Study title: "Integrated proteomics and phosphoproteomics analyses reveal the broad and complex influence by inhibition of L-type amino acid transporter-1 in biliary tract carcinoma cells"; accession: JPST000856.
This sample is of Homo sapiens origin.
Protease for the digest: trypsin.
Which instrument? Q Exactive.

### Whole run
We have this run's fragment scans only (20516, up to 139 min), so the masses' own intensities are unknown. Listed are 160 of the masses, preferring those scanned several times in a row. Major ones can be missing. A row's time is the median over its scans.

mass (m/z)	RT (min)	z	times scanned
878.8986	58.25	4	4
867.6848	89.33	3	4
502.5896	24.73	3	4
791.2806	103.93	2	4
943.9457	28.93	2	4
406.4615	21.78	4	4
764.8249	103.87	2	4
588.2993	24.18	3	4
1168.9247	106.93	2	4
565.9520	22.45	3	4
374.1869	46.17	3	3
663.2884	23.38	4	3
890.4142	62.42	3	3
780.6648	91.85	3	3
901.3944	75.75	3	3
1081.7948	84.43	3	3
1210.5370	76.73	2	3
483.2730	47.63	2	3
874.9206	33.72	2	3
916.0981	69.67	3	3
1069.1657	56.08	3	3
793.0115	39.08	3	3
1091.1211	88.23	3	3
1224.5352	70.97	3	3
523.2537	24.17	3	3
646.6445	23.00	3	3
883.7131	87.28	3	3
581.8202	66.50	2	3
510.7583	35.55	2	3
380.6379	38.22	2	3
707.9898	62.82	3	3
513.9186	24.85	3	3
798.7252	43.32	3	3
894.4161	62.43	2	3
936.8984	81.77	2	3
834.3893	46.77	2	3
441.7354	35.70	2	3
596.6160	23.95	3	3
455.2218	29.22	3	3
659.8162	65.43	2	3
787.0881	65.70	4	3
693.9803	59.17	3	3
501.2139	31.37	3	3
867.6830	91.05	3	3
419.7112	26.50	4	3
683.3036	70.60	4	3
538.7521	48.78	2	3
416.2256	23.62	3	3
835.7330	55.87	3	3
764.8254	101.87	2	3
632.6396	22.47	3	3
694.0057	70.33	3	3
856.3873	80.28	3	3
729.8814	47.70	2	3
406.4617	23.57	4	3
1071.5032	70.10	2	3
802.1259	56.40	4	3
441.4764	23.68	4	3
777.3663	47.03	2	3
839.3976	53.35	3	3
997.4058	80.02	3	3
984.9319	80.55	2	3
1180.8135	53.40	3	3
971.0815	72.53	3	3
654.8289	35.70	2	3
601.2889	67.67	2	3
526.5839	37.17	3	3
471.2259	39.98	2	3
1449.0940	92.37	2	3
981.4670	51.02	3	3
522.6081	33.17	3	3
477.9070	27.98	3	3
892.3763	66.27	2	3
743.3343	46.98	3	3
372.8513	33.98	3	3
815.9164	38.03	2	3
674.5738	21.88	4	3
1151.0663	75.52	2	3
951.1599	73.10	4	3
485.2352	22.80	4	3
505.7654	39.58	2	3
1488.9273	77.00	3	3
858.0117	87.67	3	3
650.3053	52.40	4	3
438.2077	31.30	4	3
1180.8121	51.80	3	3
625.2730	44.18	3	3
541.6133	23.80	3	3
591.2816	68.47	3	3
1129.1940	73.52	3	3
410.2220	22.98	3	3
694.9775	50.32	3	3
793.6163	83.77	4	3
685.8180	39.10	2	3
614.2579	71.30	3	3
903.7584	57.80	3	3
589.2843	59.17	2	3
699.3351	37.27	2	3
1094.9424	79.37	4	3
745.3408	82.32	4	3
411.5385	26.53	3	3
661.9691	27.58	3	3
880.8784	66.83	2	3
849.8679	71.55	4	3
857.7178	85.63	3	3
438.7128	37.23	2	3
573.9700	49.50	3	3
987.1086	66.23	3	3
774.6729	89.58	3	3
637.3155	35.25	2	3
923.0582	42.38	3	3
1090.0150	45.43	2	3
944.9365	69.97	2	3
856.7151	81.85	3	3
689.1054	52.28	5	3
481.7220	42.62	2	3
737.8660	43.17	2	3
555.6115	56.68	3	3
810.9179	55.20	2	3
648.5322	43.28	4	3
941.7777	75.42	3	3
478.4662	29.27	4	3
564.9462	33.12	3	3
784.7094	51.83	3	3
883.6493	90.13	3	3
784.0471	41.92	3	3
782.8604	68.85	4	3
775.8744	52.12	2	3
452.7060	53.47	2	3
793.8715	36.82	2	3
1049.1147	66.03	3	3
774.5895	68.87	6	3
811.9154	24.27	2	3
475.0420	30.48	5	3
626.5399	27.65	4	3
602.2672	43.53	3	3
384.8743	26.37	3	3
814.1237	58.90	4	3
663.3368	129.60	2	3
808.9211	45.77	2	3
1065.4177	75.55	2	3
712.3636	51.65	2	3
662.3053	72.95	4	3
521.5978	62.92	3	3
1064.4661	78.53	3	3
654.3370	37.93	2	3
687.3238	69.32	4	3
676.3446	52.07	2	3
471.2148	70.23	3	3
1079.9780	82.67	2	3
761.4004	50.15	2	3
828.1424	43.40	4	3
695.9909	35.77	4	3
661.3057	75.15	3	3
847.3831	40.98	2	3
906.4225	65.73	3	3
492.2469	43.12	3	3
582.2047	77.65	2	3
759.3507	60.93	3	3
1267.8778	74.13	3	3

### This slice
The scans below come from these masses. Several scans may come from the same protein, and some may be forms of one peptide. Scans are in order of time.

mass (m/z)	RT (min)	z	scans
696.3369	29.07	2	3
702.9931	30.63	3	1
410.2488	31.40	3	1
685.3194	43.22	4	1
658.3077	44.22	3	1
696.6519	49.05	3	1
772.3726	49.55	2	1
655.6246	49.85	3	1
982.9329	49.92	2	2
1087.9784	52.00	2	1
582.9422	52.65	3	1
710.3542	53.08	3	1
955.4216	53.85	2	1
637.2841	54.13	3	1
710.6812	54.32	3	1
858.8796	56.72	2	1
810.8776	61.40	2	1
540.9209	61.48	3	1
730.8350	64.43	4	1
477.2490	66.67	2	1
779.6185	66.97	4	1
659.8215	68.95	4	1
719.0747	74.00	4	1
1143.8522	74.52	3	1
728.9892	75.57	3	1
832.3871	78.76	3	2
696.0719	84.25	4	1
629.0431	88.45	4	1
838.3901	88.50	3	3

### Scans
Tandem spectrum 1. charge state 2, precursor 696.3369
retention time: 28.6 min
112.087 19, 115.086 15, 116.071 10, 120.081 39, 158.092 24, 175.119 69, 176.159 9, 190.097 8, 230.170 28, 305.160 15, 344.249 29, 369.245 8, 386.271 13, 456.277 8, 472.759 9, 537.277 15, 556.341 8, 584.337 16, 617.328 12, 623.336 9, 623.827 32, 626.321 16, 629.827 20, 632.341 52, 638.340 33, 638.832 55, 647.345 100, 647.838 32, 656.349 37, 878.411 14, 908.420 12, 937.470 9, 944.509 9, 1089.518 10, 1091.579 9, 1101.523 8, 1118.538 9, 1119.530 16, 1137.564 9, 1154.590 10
Assigned peaks: 175.119 y_1+ +R, 537.277 y_4+ +SQF, 386.271 b_1+ +[TMT6plex]-R, 158.092 y_1-NH3+, 305.160 y_2-NH3+, 908.420 y_8-H3PO4+, 456.277 b_2-NH3+, 584.337 b_3-NH3+, 647.345 p-H3PO4++, 112.087 immonium R-NH3, 120.081 immonium F, 230.170 whole tag
Match: [TMT6plex]-RSQSS[Phospho]SQFR - 70%; [TMT6plex]-RSQS[Phospho]SSQFR - 20%

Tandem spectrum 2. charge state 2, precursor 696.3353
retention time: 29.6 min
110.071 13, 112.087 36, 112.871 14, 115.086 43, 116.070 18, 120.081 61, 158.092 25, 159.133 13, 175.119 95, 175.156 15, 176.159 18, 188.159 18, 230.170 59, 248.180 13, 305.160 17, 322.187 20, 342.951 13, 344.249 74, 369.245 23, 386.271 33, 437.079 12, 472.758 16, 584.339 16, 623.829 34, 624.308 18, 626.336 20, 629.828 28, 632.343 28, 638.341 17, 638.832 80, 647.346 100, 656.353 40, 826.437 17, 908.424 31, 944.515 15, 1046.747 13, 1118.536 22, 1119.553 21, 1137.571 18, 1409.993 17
Assigned peaks: 175.119 y_1+ +R, 322.187 y_2+ +F, 624.308 y_5+ +SSQ, 386.271 b_1+ +[TMT6plex]-R, 158.092 y_1-NH3+, 305.160 y_2-NH3+, 908.424 y_8-H3PO4+, 584.339 b_3-NH3+, 1119.553 b_8-H3PO4+, 647.346 p-H3PO4++, 112.087 immonium R-NH3, 120.081 immonium F, 230.170 whole tag
Match: [TMT6plex]-RSQS[Phospho]SSQFR - 80%; [TMT6plex]-RS[Phospho]QSSSQFR - 10%

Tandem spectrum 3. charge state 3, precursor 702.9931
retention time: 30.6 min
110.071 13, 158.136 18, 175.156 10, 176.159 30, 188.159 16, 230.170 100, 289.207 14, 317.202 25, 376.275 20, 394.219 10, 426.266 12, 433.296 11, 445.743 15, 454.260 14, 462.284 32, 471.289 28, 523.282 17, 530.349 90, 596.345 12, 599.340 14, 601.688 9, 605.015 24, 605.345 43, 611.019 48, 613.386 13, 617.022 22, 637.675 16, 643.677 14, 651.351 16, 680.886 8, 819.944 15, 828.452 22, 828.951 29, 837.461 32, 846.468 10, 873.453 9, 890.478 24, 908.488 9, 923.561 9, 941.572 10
Assigned peaks: 376.275 y_1+ +K[TMT6plex], 433.296 y_2+ +G, 530.349 y_3+ +P, 317.202 b_1+ +[TMT6plex]-S, 454.260 b_2+ +H, 613.386 y_4-H3PO4+, 923.561 y_7-H3PO4+, 462.284 y_7-H3PO4++, 523.282 b_3-H3PO4+, 289.207 a_1+, 426.266 a_2+, 110.071 immonium H, 230.170 whole tag
Match: [TMT6plex]-SHS[Phospho]AGRT[Phospho]PGRT[Phospho]PGK[TMT6plex] - 65%

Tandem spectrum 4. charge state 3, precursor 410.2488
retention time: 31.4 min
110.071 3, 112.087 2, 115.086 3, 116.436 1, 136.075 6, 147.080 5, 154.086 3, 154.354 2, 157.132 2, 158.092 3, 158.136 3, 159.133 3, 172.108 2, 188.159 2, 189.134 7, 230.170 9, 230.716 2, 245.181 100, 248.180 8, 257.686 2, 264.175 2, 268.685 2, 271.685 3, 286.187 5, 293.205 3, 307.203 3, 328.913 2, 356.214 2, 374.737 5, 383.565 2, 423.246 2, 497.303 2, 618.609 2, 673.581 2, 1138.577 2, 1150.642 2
Assigned peaks: no assignments
Match: no reliable match

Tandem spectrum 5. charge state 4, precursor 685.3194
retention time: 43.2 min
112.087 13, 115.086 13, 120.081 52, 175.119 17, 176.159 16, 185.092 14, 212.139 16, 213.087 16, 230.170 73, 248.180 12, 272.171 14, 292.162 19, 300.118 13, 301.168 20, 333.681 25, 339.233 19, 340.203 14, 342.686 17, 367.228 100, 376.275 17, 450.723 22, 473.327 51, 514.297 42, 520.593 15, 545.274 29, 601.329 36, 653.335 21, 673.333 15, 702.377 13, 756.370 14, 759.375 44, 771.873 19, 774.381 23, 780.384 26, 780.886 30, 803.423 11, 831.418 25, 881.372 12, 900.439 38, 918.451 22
Assigned peaks: 175.119 y_1+ +R, 272.171 y_2+ +P, 367.228 b_1+ +[TMT6plex]-H, 514.297 b_2+ +F, 601.329 b_3+ +S, 301.168 b_3++, 702.377 b_4+ +T, 831.418 b_5+ +E, 918.451 b_6+ +S, 292.162 b_3-H2O++, 342.686 b_4-H2O++, 900.439 b_6-H2O+, 450.723 b_6-H2O++, 339.233 a_1+, 803.423 a_5+, 185.092 int PD-CO, 213.087 int PD, 112.087 immonium R-NH3, 120.081 immonium F, 230.170 whole tag
Match: [TMT6plex]-HFSTESVPDEEGRQS[Phospho]PAM[Oxidation]RPR - 60%; [TMT6plex]-HFSTES[Phospho]VPDEEGRQSPAM[Oxidation]RPR - 30%

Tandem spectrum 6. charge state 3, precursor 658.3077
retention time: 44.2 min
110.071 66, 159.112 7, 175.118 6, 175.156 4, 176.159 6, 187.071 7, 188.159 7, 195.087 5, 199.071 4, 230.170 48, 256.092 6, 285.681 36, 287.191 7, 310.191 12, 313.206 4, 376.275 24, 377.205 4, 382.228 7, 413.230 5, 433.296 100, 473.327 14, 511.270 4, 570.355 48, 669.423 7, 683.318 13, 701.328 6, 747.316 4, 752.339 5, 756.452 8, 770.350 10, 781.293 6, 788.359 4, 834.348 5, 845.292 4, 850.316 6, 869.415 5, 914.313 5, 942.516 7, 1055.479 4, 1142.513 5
Assigned peaks: 376.275 y_1+ +K[TMT6plex], 433.296 y_2+ +G, 570.355 y_3+ +H, 285.681 y_3++, 669.423 y_4+ +V, 756.452 y_5+ +S, 942.516 y_7+ +GE, 377.205 b_1+ +[TMT6plex]-M[Oxidation], 845.292 b_5+, 747.316 b_5-H3PO4+, 781.293 b_5-CH4SO+, 834.348 b_6-H3PO4+, 914.313 b_6-H2O+, 187.071 int EG, 195.087 int HG, 110.071 immonium H, 230.170 whole tag
Match: [TMT6plex]-M[Oxidation]S[Phospho]EGDSVGESVHGK[TMT6plex] - 98%

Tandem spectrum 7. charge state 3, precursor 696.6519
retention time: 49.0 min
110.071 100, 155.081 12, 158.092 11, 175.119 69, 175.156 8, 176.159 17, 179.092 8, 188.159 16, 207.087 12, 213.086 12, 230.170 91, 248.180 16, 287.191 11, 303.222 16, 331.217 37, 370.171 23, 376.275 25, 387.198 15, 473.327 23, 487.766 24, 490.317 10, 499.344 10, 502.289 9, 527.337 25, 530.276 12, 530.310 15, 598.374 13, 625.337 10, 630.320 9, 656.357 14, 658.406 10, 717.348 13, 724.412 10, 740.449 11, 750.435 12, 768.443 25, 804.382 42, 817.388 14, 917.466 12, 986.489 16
Assigned peaks: 175.119 y_1+ +R, 387.198 y_3+ +PD, 630.320 y_6+ +AAT, 717.348 y_7+ +S, 804.382 y_8+ +S, 917.466 y_9+ +I, 331.217 b_1+ +[TMT6plex]-T, 527.337 b_3+ +PV, 598.374 b_4+ +A, 158.092 y_1-NH3+, 370.171 y_3-NH3+, 986.489 y_10-H3PO4+, 768.443 b_6-H3PO4+, 303.222 a_1+, 499.344 a_3+, 213.086 int PD, 110.071 immonium H, 230.170 whole tag
Match: [TMT6plex]-TPVAS[Phospho]THS[Phospho]ISSAATPDR picked at isotope +1 - 65%; [TMT6plex]-TPVAST[Phospho]HS[Phospho]ISSAATPDR picked at isotope +1 - 30%

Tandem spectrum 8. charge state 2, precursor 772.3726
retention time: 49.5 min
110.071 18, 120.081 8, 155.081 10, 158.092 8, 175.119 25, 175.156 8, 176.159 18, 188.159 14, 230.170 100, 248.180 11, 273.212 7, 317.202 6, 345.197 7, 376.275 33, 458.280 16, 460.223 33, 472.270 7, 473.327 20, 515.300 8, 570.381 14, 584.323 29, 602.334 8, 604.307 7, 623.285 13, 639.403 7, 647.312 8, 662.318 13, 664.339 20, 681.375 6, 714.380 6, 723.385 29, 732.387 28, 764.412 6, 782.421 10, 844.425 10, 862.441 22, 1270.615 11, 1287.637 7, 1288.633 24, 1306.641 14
Assigned peaks: 376.275 y_1+ +K[TMT6plex], 473.327 y_2+ +P, 570.381 y_3+ +P, 345.197 b_1+ +[TMT6plex]-D, 460.223 b_2+ +D, 623.285 b_3+ +Y, 639.403 y_4-H3PO4+, 317.202 a_1+, 723.385 p-H3PO4++, 230.170 whole tag
Match: [TMT6plex]-DDYPSS[Phospho]PPK[TMT6plex] - 95%; [TMT6plex]-DDYPS[Phospho]SPPK[TMT6plex] - 5%

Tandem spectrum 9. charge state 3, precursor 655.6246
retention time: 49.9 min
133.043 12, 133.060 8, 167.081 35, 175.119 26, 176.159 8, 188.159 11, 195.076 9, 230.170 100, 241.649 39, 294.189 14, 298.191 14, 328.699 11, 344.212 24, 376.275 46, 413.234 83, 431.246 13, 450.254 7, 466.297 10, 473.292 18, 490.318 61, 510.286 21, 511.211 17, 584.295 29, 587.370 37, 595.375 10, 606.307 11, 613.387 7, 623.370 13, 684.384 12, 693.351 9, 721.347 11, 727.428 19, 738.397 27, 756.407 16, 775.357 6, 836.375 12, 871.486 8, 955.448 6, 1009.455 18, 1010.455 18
Assigned peaks: 376.275 y_1+ +K[TMT6plex], 490.318 y_2+ +N, 587.370 y_3+ +P, 294.189 y_3++, 344.212 b_1+ +[TMT6plex]-N, 511.211 b_2+ +S[Phospho], 721.347 b_4+ +PL, 836.375 b_5+ +D, 473.292 y_2-NH3+, 328.699 y_4-H3PO4++, 727.428 y_5-H3PO4+, 871.486 y_7-H3PO4+, 413.234 b_2-H3PO4+, 510.286 b_3-H3PO4+, 623.370 b_4-H3PO4+, 738.397 b_5-H3PO4+, 955.448 b_7-H3PO4+, 693.351 a_4+, 133.043 immonium C(cam), 230.170 whole tag
Match: [TMT6plex]-NS[Phospho]PLDC[Carbamidomethyl]GSAS[Phospho]PNK[TMT6plex] - 98%

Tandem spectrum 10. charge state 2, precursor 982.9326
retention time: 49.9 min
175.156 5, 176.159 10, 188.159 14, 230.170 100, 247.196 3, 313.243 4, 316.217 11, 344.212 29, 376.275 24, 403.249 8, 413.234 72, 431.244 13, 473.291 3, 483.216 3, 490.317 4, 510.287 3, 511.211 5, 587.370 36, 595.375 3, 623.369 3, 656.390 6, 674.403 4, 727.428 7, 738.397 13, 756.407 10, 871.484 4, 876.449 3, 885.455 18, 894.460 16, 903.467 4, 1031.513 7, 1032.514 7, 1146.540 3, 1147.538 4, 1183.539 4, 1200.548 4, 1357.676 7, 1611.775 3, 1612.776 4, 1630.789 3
The same neutral mass as scan 9, in a different charge state and at about the same time. The peaks in common include scan 9's b_1+, b_2+, y_1+, y_2+ and y_3+.
Assigned peaks: 376.275 y_1+ +K[TMT6plex], 490.317 y_2+ +N, 587.370 y_3+ +P, 344.212 b_1+ +[TMT6plex]-N, 511.211 b_2+ +S[Phospho], 473.291 y_2-NH3+, 656.390 y_4-H3PO4+, 727.428 y_5-H3PO4+, 871.484 y_7-H3PO4+, 1031.513 y_8-H3PO4+, 1146.540 y_9-H3PO4+, 413.234 b_2-H3PO4+, 510.287 b_3-H3PO4+, 623.369 b_4-H3PO4+, 738.397 b_5-H3PO4+, 316.217 a_1+, 483.216 a_2+, 230.170 whole tag, 1032.514 y_8-H3PO4+ M+1, 1147.538 y_9-H3PO4+ M+1
Match: [TMT6plex]-NS[Phospho]PLDC[Carbamidomethyl]GSAS[Phospho]PNK[TMT6plex] - 75%; [TMT6plex]-NS[Phospho]PLDC[Carbamidomethyl]GS[Phospho]ASPNK[TMT6plex] - 20%

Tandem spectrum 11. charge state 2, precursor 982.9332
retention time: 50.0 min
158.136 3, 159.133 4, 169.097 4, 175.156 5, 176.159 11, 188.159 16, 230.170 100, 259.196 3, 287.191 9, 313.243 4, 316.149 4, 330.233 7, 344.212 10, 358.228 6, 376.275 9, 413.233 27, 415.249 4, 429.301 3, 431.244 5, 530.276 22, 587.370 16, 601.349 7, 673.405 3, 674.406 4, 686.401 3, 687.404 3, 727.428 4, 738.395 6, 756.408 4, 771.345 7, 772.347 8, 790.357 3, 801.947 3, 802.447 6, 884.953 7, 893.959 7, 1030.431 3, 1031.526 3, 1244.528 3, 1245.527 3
Assigned peaks: 376.275 y_1+ +K[TMT6plex], 587.370 y_3+ +PN, 344.212 b_1+ +[TMT6plex]-N, 431.244 b_2+ +S, 756.408 b_5+ +PLD, 727.428 y_5-H3PO4+, 413.233 b_2-H2O+, 738.395 b_5-H2O+, 230.170 whole tag
Match: [TMT6plex]-NSPLDC[Carbamidomethyl]GS[Phospho]AS[Phospho]PNK[TMT6plex] - 35%; [TMT6plex]-NS[Phospho]PLDC[Carbamidomethyl]GSAS[Phospho]PNK[TMT6plex] - 30%; [TMT6plex]-NS[Phospho]PLDC[Carbamidomethyl]GS[Phospho]ASPNK[TMT6plex] - 30%

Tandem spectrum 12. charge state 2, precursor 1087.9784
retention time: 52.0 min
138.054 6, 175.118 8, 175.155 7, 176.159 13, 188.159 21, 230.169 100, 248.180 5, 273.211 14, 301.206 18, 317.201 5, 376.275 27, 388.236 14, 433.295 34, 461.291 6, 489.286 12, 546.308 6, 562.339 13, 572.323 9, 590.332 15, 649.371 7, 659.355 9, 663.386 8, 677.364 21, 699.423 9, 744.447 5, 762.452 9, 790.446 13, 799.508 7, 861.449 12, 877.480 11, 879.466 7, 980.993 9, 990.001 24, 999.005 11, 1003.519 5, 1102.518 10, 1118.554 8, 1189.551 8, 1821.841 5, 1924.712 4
Assigned peaks: 376.275 y_1+ +K[TMT6plex], 433.295 y_2+ +G, 562.339 y_3+ +E, 663.386 y_4+ +T, 301.206 b_1+ +[TMT6plex]-A, 388.236 b_2+ +S, 489.286 b_3+ +T, 590.332 b_4+ +T, 677.364 b_5+ +S, 790.446 b_6+ +L, 877.480 b_7+ +S, 861.449 y_6-H3PO4+, 572.323 b_4-H2O+, 659.355 b_5-H2O+, 1003.519 b_9-H3PO4+, 1118.554 b_10-H3PO4+, 273.211 a_1+, 461.291 a_3+, 649.371 a_5+, 762.452 a_6+, 230.169 whole tag
Match: [TMT6plex]-ASTTSLSGS[Phospho]DS[Phospho]ETEGK[TMT6plex] - 95%

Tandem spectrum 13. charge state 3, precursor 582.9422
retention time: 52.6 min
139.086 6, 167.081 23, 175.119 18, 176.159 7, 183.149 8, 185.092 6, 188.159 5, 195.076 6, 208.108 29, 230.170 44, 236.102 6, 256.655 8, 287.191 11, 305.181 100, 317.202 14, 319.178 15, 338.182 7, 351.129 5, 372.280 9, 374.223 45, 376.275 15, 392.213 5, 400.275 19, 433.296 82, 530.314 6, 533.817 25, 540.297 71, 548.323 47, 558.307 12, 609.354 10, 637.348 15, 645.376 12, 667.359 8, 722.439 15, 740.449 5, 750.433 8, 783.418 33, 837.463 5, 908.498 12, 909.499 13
Assigned peaks: 376.275 y_1+ +K[TMT6plex], 433.296 y_2+ +G, 548.323 y_3+ +N[Deamidated], 645.376 y_4+ +P, 317.202 b_1+ +[TMT6plex]-S, 374.223 b_2+ +G, 558.307 b_4+ +PS, 530.314 y_3-H2O+, 540.297 b_4-H2O+, 637.348 b_5-H2O+, 750.433 b_6-H2O+, 837.463 b_7-H3PO4+, 167.081 int PS-H2O, 185.092 int PS, 230.170 whole tag
Match: [TMT6plex]-SGPSPLS[Phospho]S[Phospho]PN[Deamidated]GK[TMT6plex] - 85%

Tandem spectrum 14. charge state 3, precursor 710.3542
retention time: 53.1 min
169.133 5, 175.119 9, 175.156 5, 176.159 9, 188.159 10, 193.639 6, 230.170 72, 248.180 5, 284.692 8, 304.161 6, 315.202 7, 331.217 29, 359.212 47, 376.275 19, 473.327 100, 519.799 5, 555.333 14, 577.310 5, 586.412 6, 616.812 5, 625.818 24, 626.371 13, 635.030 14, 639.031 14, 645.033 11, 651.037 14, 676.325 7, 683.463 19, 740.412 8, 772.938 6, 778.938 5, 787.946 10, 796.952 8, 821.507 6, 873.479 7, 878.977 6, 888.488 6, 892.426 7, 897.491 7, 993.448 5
Assigned peaks: 376.275 y_1+ +K[TMT6plex], 473.327 y_2+ +P, 586.412 y_3+ +L, 683.463 y_4+ +P, 359.212 b_1+ +[TMT6plex]-E, 555.333 b_3+ +PV, 626.371 b_4+ +A, 740.412 b_5+ +N, 331.217 a_1+, 230.170 whole tag
Match: [TMT6plex]-EPVANSRES[Phospho]S[Phospho]PLPK[TMT6plex] - 50%; [TMT6plex]-EPVANS[Phospho]RESS[Phospho]PLPK[TMT6plex] - 35%; [TMT6plex]-EPVANS[Phospho]RES[Phospho]SPLPK[TMT6plex] - 10%

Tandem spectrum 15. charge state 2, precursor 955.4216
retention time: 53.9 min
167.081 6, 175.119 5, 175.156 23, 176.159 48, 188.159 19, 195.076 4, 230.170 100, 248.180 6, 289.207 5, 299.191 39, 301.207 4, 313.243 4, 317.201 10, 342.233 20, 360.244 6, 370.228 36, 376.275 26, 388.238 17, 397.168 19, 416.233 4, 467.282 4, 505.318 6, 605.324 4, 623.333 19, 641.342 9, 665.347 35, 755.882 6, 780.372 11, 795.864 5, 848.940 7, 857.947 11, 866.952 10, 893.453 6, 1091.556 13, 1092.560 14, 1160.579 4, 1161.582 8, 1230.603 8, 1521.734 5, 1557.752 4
Assigned peaks: 376.275 y_1+ +K[TMT6plex], 505.318 y_2+ +E, 665.347 y_3+ +C[Carbamidomethyl], 780.372 y_4+ +D, 893.453 y_5+ +L, 1091.556 y_7+ +PT, 397.168 b_1+ +[TMT6plex]-S[Phospho], 1160.579 y_8-H3PO4+, 370.228 b_2-H3PO4+, 467.282 b_3-H3PO4+, 230.170 whole tag, 1092.560 y_7+ M+1
Match: [TMT6plex]-S[Phospho]APSS[Phospho]PTLDC[Carbamidomethyl]EK[TMT6plex] - 65%; [TMT6plex]-S[Phospho]APS[Phospho]SPTLDC[Carbamidomethyl]EK[TMT6plex] - 15%; [TMT6plex]-SAPS[Phospho]S[Phospho]PTLDC[Carbamidomethyl]EK[TMT6plex] - 10%

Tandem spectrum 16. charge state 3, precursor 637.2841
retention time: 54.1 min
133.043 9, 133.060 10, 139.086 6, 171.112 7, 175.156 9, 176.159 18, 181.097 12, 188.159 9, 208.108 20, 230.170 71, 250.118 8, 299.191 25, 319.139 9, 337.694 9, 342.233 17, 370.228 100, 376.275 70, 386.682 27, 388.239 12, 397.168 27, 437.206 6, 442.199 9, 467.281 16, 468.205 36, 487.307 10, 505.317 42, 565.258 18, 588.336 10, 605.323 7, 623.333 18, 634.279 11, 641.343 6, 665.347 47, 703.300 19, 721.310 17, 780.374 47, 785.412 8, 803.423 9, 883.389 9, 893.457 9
Assigned peaks: 376.275 y_1+ +K[TMT6plex], 505.317 y_2+ +E, 665.347 y_3+ +C[Carbamidomethyl], 780.374 y_4+ +D, 893.457 y_5+ +L, 397.168 b_1+ +[TMT6plex]-S[Phospho], 468.205 b_2+ +A, 565.258 b_3+ +P, 487.307 y_2-H2O+, 370.228 b_2-H3PO4+, 467.281 b_3-H3PO4+, 634.279 b_4-H2O+, 721.310 b_5-H3PO4+, 133.043 immonium C(cam), 230.170 whole tag
Match: [TMT6plex]-S[Phospho]APSS[Phospho]PTLDC[Carbamidomethyl]EK[TMT6plex] - 50%; [TMT6plex]-S[Phospho]APS[Phospho]SPTLDC[Carbamidomethyl]EK[TMT6plex] - 25%; [TMT6plex]-S[Phospho]APSSPT[Phospho]LDC[Carbamidomethyl]EK[TMT6plex] - 25%

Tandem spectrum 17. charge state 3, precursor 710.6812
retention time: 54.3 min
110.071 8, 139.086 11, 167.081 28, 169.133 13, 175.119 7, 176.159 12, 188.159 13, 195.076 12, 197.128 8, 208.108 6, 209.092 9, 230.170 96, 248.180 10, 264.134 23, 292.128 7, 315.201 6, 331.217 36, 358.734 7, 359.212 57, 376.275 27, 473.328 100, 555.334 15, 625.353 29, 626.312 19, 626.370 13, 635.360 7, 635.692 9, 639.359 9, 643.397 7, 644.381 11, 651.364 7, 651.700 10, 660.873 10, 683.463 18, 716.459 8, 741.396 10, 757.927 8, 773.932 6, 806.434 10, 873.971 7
Assigned peaks: 376.275 y_1+ +K[TMT6plex], 473.328 y_2+ +P, 683.463 y_4+ +PL, 359.212 b_1+ +[TMT6plex]-E, 555.334 b_3+ +PV, 626.370 b_4+ +A, 741.396 b_5+ +N[Deamidated], 331.217 a_1+, 230.170 whole tag
Match: [TMT6plex]-EPVAN[Deamidated]SRES[Phospho]S[Phospho]PLPK[TMT6plex] - 55%; [TMT6plex]-EPVANS[Phospho]RESS[Phospho]PLPK[TMT6plex] picked at isotope +1 - 10%; [TMT6plex]-EPVANSRES[Phospho]S[Phospho]PLPK[TMT6plex] picked at isotope +1 - 10%

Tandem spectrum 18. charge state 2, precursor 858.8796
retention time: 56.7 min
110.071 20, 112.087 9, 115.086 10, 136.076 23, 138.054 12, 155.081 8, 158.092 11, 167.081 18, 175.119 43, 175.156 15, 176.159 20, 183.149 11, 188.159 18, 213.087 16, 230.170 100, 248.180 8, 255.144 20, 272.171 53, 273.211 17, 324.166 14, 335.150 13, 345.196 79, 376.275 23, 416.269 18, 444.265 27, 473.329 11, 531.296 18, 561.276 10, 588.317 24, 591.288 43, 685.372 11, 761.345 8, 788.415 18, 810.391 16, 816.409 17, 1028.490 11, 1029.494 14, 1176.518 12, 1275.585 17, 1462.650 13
Assigned peaks: 175.119 y_1+ +R, 272.171 y_2+ +P, 345.196 b_1+ +[TMT6plex]-D, 444.265 b_2+ +V, 531.296 b_3+ +S, 588.317 b_4+ +G, 685.372 b_5+ +P, 816.409 b_6+ +M, 1028.490 b_8+ +PD, 158.092 y_1-NH3+, 255.144 y_2-NH3+, 591.288 y_5-H3PO4+, 416.269 a_2+, 788.415 a_6+, 155.081 int GP, 213.087 int PD, 112.087 immonium R-NH3, 136.076 immonium Y, 230.170 whole tag, 1029.494 b_8+ M+1
Match: [TMT6plex]-DVSGPMPDSYS[Phospho]PR - 95%; [TMT6plex]-DVSGPMPDS[Phospho]YSPR - 5%

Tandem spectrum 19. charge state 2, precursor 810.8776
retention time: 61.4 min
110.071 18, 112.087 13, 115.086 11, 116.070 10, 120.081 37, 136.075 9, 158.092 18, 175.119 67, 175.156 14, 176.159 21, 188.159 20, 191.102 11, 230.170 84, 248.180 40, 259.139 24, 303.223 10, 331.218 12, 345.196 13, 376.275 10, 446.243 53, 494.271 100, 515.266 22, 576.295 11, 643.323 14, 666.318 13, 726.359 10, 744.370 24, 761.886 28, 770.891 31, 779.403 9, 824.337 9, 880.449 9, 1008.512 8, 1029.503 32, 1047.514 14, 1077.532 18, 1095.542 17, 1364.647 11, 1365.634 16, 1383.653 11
Assigned peaks: 175.119 y_1+ +R, 494.271 y_4+ +FAT, 666.318 y_6+ +GD, 779.403 y_7+ +I, 880.449 y_8+ +T, 1008.512 y_9+ +Q, 331.218 b_1+ +[TMT6plex]-T, 446.243 b_2+ +D, 158.092 y_1-NH3+, 259.139 y_2-NH3+, 1077.532 y_10-H3PO4+, 515.266 b_3-H3PO4+, 643.323 b_4-H3PO4+, 744.370 b_5-H3PO4+, 824.337 b_5-H2O+, 1029.503 b_8-H3PO4+, 303.223 a_1+, 761.886 p-H3PO4++, 112.087 immonium R-NH3, 120.081 immonium F, 230.170 whole tag
Match: [TMT6plex]-TDS[Phospho]QTIGDFATR - 99%

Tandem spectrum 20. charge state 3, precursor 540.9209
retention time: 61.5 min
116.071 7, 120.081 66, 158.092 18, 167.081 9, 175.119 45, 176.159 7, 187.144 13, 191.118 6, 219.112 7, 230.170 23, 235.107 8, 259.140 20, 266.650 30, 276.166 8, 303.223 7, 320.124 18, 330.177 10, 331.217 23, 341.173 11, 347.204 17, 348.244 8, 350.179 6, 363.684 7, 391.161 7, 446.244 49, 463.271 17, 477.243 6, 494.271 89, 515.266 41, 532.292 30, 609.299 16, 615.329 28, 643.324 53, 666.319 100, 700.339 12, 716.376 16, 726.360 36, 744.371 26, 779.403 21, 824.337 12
The same neutral mass as scan 19, at another charge and at about the same time. Shared peaks include that scan's b_1+, b_2+, y_1+, y_4+, y_6+ and y_7+.
Assigned peaks: 175.119 y_1+ +R, 276.166 y_2+ +T, 347.204 y_3+ +A, 494.271 y_4+ +F, 609.299 y_5+ +D, 666.319 y_6+ +G, 779.403 y_7+ +I, 331.217 b_1+ +[TMT6plex]-T, 446.244 b_2+ +D, 158.092 y_1-NH3+, 259.140 y_2-NH3+, 330.177 y_3-NH3+, 477.243 y_4-NH3+, 515.266 b_3-H3PO4+, 643.324 b_4-H3PO4+, 744.371 b_5-H3PO4+, 824.337 b_5-H2O+, 303.223 a_1+, 191.118 int FA-CO, 219.112 int FA, 320.124 int GDF, 391.161 int GDFA, 120.081 immonium F, 230.170 whole tag
Match: [TMT6plex]-TDS[Phospho]QTIGDFATR - 95%

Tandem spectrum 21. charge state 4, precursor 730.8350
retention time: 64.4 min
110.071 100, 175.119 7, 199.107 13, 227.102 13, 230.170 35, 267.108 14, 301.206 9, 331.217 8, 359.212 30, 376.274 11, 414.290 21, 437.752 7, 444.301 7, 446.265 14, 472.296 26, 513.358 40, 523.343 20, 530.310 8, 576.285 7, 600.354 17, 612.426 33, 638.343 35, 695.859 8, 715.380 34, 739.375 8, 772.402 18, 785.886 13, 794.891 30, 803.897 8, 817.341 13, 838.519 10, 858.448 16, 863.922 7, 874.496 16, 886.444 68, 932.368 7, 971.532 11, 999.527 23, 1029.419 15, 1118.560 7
Assigned peaks: 376.274 y_1+ +K[TMT6plex], 523.343 y_2+ +F, 446.265 y_5++ +PRD, 359.212 b_1+ +[TMT6plex]-E, 472.296 b_2+ +I, 600.354 b_3+ +Q, 715.380 b_4+ +N[Deamidated], 772.402 b_5+ +G, 886.444 b_6+ +N, 999.527 b_7+ +L, 874.496 y_5-NH3+, 437.752 y_5-NH3++, 530.310 y_7-H3PO4++, 638.343 y_9-H3PO4++, 695.859 y_10-H3PO4++, 331.217 a_1+, 444.301 a_2+, 858.448 a_6+, 971.532 a_7+, 267.108 int HE, 110.071 immonium H, 230.170 whole tag
Match: [TMT6plex]-EIQN[Deamidated]GNLHES[Phospho]DSES[Phospho]VPRDFK[TMT6plex] - 90%

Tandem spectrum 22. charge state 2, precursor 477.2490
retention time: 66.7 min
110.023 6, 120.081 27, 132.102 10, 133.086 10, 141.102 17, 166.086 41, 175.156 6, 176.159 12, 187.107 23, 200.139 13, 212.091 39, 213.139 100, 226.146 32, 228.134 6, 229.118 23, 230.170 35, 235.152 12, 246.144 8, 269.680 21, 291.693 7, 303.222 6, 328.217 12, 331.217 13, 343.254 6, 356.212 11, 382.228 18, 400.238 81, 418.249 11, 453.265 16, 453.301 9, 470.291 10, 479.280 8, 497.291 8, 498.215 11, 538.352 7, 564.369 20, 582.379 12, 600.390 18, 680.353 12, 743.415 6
Assigned peaks: no assignments
Match: no peptide assigned

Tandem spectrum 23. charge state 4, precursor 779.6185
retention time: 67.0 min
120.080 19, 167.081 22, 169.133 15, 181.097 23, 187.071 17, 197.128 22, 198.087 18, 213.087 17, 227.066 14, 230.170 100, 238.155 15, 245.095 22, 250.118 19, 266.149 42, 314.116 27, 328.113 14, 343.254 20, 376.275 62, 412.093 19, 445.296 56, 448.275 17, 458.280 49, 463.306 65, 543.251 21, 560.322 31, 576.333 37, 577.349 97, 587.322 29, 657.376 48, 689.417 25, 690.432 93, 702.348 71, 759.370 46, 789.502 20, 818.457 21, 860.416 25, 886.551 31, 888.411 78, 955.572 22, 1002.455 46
Assigned peaks: 376.275 y_1+ +K[TMT6plex], 463.306 y_2+ +S, 577.349 y_3+ +N, 690.432 y_4+ +L, 789.502 y_5+ +V, 886.551 y_6+ +P, 343.254 b_1+ +[TMT6plex]-I, 458.280 b_2+ +D, 587.322 b_3+ +E, 702.348 b_4+ +D, 759.370 b_5+ +G, 888.411 b_6+ +E, 1002.455 b_7+ +N, 445.296 y_2-H2O+, 560.322 y_3-NH3+, 955.572 y_7-H3PO4+, 860.416 a_6+, 169.133 int PV-CO, 187.071 int GE, 197.128 int PV, 245.095 int PM[Oxidation], 412.093 int PM[Oxidation]S[Phospho], 230.170 whole tag
Match: [TMT6plex]-IDEDGENTQIEDTEPM[Oxidation]S[Phospho]PVLNSK[TMT6plex] - 80%; [TMT6plex]-IDEDGENT[Phospho]QIEDTEPM[Oxidation]SPVLNSK[TMT6plex] - 15%

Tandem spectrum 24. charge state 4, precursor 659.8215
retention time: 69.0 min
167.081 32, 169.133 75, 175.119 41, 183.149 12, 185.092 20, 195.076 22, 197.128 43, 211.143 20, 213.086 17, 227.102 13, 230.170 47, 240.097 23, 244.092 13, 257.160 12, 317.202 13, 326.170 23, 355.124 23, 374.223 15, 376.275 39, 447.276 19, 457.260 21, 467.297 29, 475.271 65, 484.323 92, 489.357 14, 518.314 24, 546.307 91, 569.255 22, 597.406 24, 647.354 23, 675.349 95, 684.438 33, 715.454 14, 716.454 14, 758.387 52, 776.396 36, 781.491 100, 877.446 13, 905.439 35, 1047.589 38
Assigned peaks: 175.119 y_1+ +R, 484.323 y_4+ +PLV, 597.406 y_5+ +L, 684.438 y_6+ +S, 781.491 y_7+ +P, 317.202 b_1+ +[TMT6plex]-S, 374.223 b_2+ +G, 475.271 b_3+ +T, 546.307 b_4+ +A, 675.349 b_5+ +E, 776.396 b_6+ +T, 905.439 b_7+ +E, 257.160 y_2-NH3+, 467.297 y_4-NH3+, 457.260 b_3-H2O+, 758.387 b_6-H2O+, 447.276 a_3+, 518.314 a_4+, 647.354 a_5+, 877.446 a_7+, 167.081 int PS-H2O, 169.133 int PV-CO, 183.149 int LP-CO, 185.092 int PS, 197.128 int PV, 211.143 int LP, 227.102 int EP, 244.092 int QD, 326.170 int EPV, 569.255 int PVEQD, 230.170 whole tag
Match: [TMT6plex]-SGTAETEPVEQDS[Phospho]SQPSLPLVR - 55%; [TMT6plex]-SGTAETEPVEQDSS[Phospho]QPSLPLVR - 45%

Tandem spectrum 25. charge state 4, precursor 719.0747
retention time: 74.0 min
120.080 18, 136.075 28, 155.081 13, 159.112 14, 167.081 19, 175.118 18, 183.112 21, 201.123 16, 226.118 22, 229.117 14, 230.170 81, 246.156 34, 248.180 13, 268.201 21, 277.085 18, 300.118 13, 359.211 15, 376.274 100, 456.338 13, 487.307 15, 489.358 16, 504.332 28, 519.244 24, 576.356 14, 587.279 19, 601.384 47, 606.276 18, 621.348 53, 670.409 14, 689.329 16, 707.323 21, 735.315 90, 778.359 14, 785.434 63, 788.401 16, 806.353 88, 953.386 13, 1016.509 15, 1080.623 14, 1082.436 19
Assigned peaks: 376.274 y_1+ +K[TMT6plex], 504.332 y_2+ +Q, 601.384 y_3+ +P, 359.211 b_1+ +[TMT6plex]-E, 519.244 b_2+ +C[Carbamidomethyl], 606.276 b_3+ +S, 735.315 b_4+ +E, 806.353 b_5+ +A, 953.386 b_6+ +M[Oxidation], 1082.436 b_7+ +E, 487.307 y_2-NH3+, 670.409 y_4-H3PO4+, 785.434 y_5-H3PO4+, 707.323 a_4+, 778.359 a_5+, 201.123 int EV-CO, 226.118 int PQ, 229.117 int EV, 277.085 int M[Oxidation]E, 230.170 whole tag
Match: [TMT6plex]-EC[Carbamidomethyl]SEAM[Oxidation]EVETSVIS[Phospho]IDS[Phospho]PQK[TMT6plex] - 40%; [TMT6plex]-EC[Carbamidomethyl]SEAM[Oxidation]EVETS[Phospho]VISIDS[Phospho]PQK[TMT6plex] - 35%; [TMT6plex]-EC[Carbamidomethyl]SEAM[Oxidation]EVET[Phospho]SVISIDS[Phospho]PQK[TMT6plex] - 20%

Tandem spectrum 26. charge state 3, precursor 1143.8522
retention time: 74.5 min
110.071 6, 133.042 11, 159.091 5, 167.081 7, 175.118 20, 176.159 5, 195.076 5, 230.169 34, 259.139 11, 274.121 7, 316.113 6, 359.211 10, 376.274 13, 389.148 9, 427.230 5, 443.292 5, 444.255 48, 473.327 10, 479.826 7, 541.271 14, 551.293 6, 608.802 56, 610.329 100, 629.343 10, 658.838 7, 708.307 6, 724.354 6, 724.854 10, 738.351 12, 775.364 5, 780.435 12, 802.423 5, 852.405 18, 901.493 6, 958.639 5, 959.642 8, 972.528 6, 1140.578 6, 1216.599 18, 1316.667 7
Assigned peaks: 175.118 y_1+ +R, 444.255 y_4+ +PAT, 708.307 y_6+ +PS[Phospho], 443.292 b_2+ +[TMT6plex]-GR, 802.423 b_5+ +EET, 901.493 b_6+ +V, 972.528 b_7+ +A, 551.293 b_8++ +E, 1216.599 b_9+ +D, 608.802 b_9++, 738.351 b_11++ +VC[Carbamidomethyl], 852.405 b_13++ +ID, 259.139 y_2-NH3+, 427.230 y_4-NH3+, 610.329 y_6-H3PO4+, 780.435 y_8-H3PO4+, 274.121 int C[Carbamidomethyl]I, 316.113 int AED, 389.148 int C[Carbamidomethyl]ID, 133.042 immonium C(cam), 230.169 whole tag
Match: [TMT6plex]-GREETVAEDVC[Carbamidomethyl]IDLTC[Carbamidomethyl]DSGSQAVPS[Phospho]PATR - 90%

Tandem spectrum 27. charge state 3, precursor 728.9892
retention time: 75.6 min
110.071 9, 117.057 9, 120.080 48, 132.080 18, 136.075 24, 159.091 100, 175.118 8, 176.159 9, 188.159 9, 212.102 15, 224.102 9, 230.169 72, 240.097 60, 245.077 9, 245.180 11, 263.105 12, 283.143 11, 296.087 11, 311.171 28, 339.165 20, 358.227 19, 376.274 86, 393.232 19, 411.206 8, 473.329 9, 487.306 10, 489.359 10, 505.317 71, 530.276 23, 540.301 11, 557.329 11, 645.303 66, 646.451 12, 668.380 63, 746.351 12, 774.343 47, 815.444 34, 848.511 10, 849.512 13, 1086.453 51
Assigned peaks: 376.274 y_1+ +K[TMT6plex], 505.317 y_2+ +E, 668.380 y_3+ +Y, 815.444 y_4+ +F, 358.227 b_1+ +[TMT6plex]-Q, 530.276 b_3+ +GD, 645.303 b_4+ +D, 774.343 b_5+ +E, 487.306 y_2-H2O+, 1086.453 b_8-H3PO4+, 746.351 a_5+, 245.077 int DE, 120.080 immonium F, 136.075 immonium Y, 159.091 immonium W, 230.169 whole tag
Match: [TMT6plex]-QGDDEQS[Phospho]DWFYEK[TMT6plex] - 99%

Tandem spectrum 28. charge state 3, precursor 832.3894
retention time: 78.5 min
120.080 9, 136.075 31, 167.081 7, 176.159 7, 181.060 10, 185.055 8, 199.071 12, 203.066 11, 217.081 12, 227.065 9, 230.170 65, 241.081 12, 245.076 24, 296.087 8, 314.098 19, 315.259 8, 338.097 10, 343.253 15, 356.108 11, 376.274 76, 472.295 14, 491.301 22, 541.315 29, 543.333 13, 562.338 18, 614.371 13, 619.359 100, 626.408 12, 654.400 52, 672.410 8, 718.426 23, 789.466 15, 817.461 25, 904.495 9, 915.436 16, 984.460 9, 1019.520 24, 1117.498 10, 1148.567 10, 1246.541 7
Assigned peaks: 376.274 y_1+ +K[TMT6plex], 491.301 y_2+ +D, 562.338 y_3+ +A, 619.359 y_4+ +G, 718.426 y_5+ +V, 789.466 y_6+ +A, 343.253 b_1+ +[TMT6plex]-L, 472.295 b_2+ +E, 915.436 b_5+ +S[Phospho]LY, 1117.498 b_7+ +SD, 1246.541 b_8+ +E, 541.315 b_3-H3PO4+, 654.400 b_4-H3PO4+, 817.461 b_5-H3PO4+, 904.495 b_6-H3PO4+, 984.460 b_6-H2O+, 1019.520 b_7-H3PO4+, 1148.567 b_8-H3PO4+, 315.259 a_1+, 185.055 int SD-H2O, 199.071 int ES-H2O, 203.066 int SD, 217.081 int ES, 227.065 int DE-H2O, 245.076 int DE, 136.075 immonium Y, 230.170 whole tag
Match: [TMT6plex]-LES[Phospho]LYSDEEDESAVGADK[TMT6plex] - 99%

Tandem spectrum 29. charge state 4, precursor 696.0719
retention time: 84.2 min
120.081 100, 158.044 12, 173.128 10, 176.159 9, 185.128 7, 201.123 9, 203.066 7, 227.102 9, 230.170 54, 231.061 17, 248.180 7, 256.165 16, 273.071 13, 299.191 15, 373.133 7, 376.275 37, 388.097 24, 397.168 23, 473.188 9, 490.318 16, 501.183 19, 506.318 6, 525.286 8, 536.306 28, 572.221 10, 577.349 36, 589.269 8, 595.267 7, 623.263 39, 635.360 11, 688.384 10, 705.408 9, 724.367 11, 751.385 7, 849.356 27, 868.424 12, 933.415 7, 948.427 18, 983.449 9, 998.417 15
Assigned peaks: 376.275 y_1+ +K[TMT6plex], 490.318 y_2+ +N, 577.349 y_3+ +S, 705.408 y_4+ +Q, 397.168 b_1+ +[TMT6plex]-S[Phospho], 623.263 b_3+ +PE, 849.356 b_5+ +PE, 948.427 b_6+ +V, 688.384 y_4-NH3+, 525.286 b_3-H3PO4+, 751.385 b_5-H3PO4+, 595.267 a_3+, 227.102 int PE, 373.133 int QED, 120.081 immonium F, 230.170 whole tag
Match: [TMT6plex]-S[Phospho]PEPEVLS[Phospho]TQEDLFDQSNK[TMT6plex] - 60%; [TMT6plex]-S[Phospho]PEPEVLST[Phospho]QEDLFDQSNK[TMT6plex] - 30%

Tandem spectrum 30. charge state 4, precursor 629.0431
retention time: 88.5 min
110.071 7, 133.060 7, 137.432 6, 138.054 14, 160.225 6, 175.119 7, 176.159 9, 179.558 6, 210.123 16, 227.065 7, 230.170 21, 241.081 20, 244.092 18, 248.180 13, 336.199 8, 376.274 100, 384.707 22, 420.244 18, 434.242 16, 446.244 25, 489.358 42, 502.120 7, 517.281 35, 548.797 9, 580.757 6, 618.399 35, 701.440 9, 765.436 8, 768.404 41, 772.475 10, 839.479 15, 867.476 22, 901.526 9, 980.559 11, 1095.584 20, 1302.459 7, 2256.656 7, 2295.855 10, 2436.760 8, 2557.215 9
Assigned peaks: 376.274 y_1+ +K[TMT6plex], 489.358 y_2+ +I, 618.399 y_3+ +E, 765.436 y_4+ +M[Oxidation], 446.244 b_2+ +[TMT6plex]-SE, 517.281 b_3+ +A, 701.440 y_4-CH4SO+, 772.475 y_5-CH4SO+, 230.170 whole tag
Match: [TMT6plex]-SEALS[Phospho]S[Phospho]VLDQEEAM[Oxidation]EIK[TMT6plex] - 90%

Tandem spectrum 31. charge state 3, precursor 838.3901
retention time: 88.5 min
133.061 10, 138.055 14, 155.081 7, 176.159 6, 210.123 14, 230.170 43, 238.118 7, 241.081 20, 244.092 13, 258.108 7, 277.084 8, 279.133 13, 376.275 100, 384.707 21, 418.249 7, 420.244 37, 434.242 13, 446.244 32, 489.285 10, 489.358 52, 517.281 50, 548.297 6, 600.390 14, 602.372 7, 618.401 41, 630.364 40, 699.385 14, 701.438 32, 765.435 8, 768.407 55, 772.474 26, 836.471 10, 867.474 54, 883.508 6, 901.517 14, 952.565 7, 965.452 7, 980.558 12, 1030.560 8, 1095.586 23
Same neutral mass as scan 30, at another charge and at about the same time. Shared peaks include scan 30's b_2+, b_3+, y_1+, y_2+, y_3+ and y_4+.
Assigned peaks: 376.275 y_1+ +K[TMT6plex], 489.358 y_2+ +I, 618.401 y_3+ +E, 765.435 y_4+ +M[Oxidation], 836.471 y_5+ +A, 446.244 b_2+ +[TMT6plex]-SE, 517.281 b_3+ +A, 630.364 b_4+ +L, 600.390 y_3-H2O+, 701.438 y_4-CH4SO+, 772.474 y_5-CH4SO+, 901.517 y_6-CH4SO+, 1030.560 y_7-CH4SO+, 699.385 b_5-H3PO4+, 965.452 b_7-H3PO4+, 418.249 a_2+, 489.285 a_3+, 602.372 a_4+, 244.092 int DQ, 258.108 int QE, 277.084 int M[Oxidation]E, 230.170 whole tag
Match: [TMT6plex]-SEALS[Phospho]S[Phospho]VLDQEEAM[Oxidation]EIK[TMT6plex] - 99%

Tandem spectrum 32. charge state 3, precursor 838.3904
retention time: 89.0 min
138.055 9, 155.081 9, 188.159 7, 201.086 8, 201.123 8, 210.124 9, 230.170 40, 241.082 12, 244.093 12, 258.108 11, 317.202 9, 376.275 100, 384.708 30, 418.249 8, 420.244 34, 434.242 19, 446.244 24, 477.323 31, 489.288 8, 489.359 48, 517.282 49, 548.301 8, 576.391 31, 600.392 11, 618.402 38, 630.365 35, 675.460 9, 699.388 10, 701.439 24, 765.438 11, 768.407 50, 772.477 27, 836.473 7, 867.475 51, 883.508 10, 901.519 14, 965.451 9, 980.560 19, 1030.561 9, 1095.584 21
Same precursor as scan 31. Recurring here: scan 31's b_2+, b_3+, b_4+, y_1+, y_2+, y_3+, y_4+ and y_5+.
Assigned peaks: 376.275 y_1+ +K[TMT6plex], 489.359 y_2+ +I, 618.402 y_3+ +E, 765.438 y_4+ +M[Oxidation], 836.473 y_5+ +A, 317.202 b_1+ +[TMT6plex]-S, 446.244 b_2+ +E, 517.282 b_3+ +A, 630.365 b_4+ +L, 600.392 y_3-H2O+, 701.439 y_4-CH4SO+, 772.477 y_5-CH4SO+, 901.519 y_6-CH4SO+, 1030.561 y_7-CH4SO+, 699.388 b_5-H3PO4+, 965.451 b_7-H3PO4+, 418.249 a_2+, 489.288 a_3+, 201.086 int EA, 244.093 int DQ, 258.108 int QE, 230.170 whole tag
Match: [TMT6plex]-SEALS[Phospho]S[Phospho]VLDQEEAM[Oxidation]EIK[TMT6plex] - 99%

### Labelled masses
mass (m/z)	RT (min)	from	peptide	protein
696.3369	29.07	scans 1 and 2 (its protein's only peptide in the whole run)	[TMT6plex]-RSQS[Phospho]SSQFR (site uncertain)	PPP2R5E (rests on one peptide)
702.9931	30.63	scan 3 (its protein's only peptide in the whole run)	[TMT6plex]-SHS[Phospho]AGRT[Phospho]PGRT[Phospho]PGK[TMT6plex] (uncertain)	CDC20, if the peptide is right (rests on one peptide)
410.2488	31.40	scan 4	no label	-
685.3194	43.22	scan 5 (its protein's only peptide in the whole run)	[TMT6plex]-HFSTESVPDEEGRQS[Phospho]PAM[Oxidation]RPR (site uncertain)	MAST2 (rests on one peptide)
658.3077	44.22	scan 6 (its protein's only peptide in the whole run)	[TMT6plex]-M[Oxidation]S[Phospho]EGDSVGESVHGK[TMT6plex]	RER1 (rests on one peptide)
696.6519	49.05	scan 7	[TMT6plex]-TPVAS[Phospho]THS[Phospho]ISSAATPDR picked at isotope +1 (site uncertain)	MARK3
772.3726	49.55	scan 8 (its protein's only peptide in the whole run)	[TMT6plex]-DDYPSS[Phospho]PPK[TMT6plex] (site uncertain)	UBE2I (rests on one peptide)
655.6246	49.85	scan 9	[TMT6plex]-NS[Phospho]PLDC[Carbamidomethyl]GSAS[Phospho]PNK[TMT6plex]	ANKRD17
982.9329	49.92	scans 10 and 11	[TMT6plex]-NS[Phospho]PLDC[Carbamidomethyl]GSAS[Phospho]PNK[TMT6plex] (site uncertain)	ANKRD17
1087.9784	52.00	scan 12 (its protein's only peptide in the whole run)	[TMT6plex]-ASTTSLSGS[Phospho]DS[Phospho]ETEGK[TMT6plex]	CMTR1 (rests on one peptide)
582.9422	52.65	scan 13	[TMT6plex]-SGPSPLS[Phospho]S[Phospho]PN[Deamidated]GK[TMT6plex]	ANKRD17
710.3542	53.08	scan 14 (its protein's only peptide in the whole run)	[TMT6plex]-EPVANSRES[Phospho]S[Phospho]PLPK[TMT6plex] (site uncertain)	ZNF532 (rests on one peptide)
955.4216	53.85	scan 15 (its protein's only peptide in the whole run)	[TMT6plex]-S[Phospho]APSS[Phospho]PTLDC[Carbamidomethyl]EK[TMT6plex] (site uncertain)	NDEL1 (rests on one peptide)
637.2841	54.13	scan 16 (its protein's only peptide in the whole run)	[TMT6plex]-S[Phospho]APSS[Phospho]PTLDC[Carbamidomethyl]EK[TMT6plex] (site uncertain)	NDEL1 (rests on one peptide)
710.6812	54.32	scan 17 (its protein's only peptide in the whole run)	[TMT6plex]-EPVAN[Deamidated]SRES[Phospho]S[Phospho]PLPK[TMT6plex] (uncertain)	ZNF532, if the peptide is right (rests on one peptide)
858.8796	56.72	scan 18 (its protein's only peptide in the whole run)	[TMT6plex]-DVSGPMPDSYS[Phospho]PR (site uncertain)	VARS1 (rests on one peptide)
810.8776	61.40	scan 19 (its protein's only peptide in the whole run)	[TMT6plex]-TDS[Phospho]QTIGDFATR	GAB1 (rests on one peptide)
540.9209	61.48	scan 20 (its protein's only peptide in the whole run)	[TMT6plex]-TDS[Phospho]QTIGDFATR	GAB1 (rests on one peptide)
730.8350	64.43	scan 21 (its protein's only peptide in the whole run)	[TMT6plex]-EIQN[Deamidated]GNLHES[Phospho]DSES[Phospho]VPRDFK[TMT6plex]	KTN1 (rests on one peptide)
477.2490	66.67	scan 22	no label	-
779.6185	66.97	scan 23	[TMT6plex]-IDEDGENTQIEDTEPM[Oxidation]S[Phospho]PVLNSK[TMT6plex] (site uncertain)	TP53BP1
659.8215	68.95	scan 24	[TMT6plex]-SGTAETEPVEQDS[Phospho]SQPSLPLVR (site uncertain)	TP53BP1
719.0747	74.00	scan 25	[TMT6plex]-EC[Carbamidomethyl]SEAM[Oxidation]EVETSVIS[Phospho]IDS[Phospho]PQK[TMT6plex] (site uncertain)	TP53BP1
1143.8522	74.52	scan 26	[TMT6plex]-GREETVAEDVC[Carbamidomethyl]IDLTC[Carbamidomethyl]DSGSQAVPS[Phospho]PATR	TP53BP1
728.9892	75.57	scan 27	[TMT6plex]-QGDDEQS[Phospho]DWFYEK[TMT6plex]	GPATCH2
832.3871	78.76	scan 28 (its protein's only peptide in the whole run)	[TMT6plex]-LES[Phospho]LYSDEEDESAVGADK[TMT6plex]	SLC12A4 (rests on one peptide)
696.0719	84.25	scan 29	[TMT6plex]-S[Phospho]PEPEVLS[Phospho]TQEDLFDQSNK[TMT6plex] (site uncertain)	TP53BP1
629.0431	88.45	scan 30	[TMT6plex]-SEALS[Phospho]S[Phospho]VLDQEEAM[Oxidation]EIK[TMT6plex]	TP53BP1
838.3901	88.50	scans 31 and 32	[TMT6plex]-SEALS[Phospho]S[Phospho]VLDQEEAM[Oxidation]EIK[TMT6plex]	TP53BP1

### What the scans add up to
- Scans 9, 10, 11 and 13: 2 peptides of Ankyrin repeat domain-containing protein 17 (ANKRD17, O75179). These scans cover residues 1693-1704 and 2058-2070 of its 2603 residues.
- Scans 23, 24, 25, 26, 29, 30, 31 and 32: 6 peptides of TP53-binding protein 1 (TP53BP1, Q12888). These scans cover residues 294-312, 536-558, 606-651, 711-730 and 818-839 of its 1972 residues.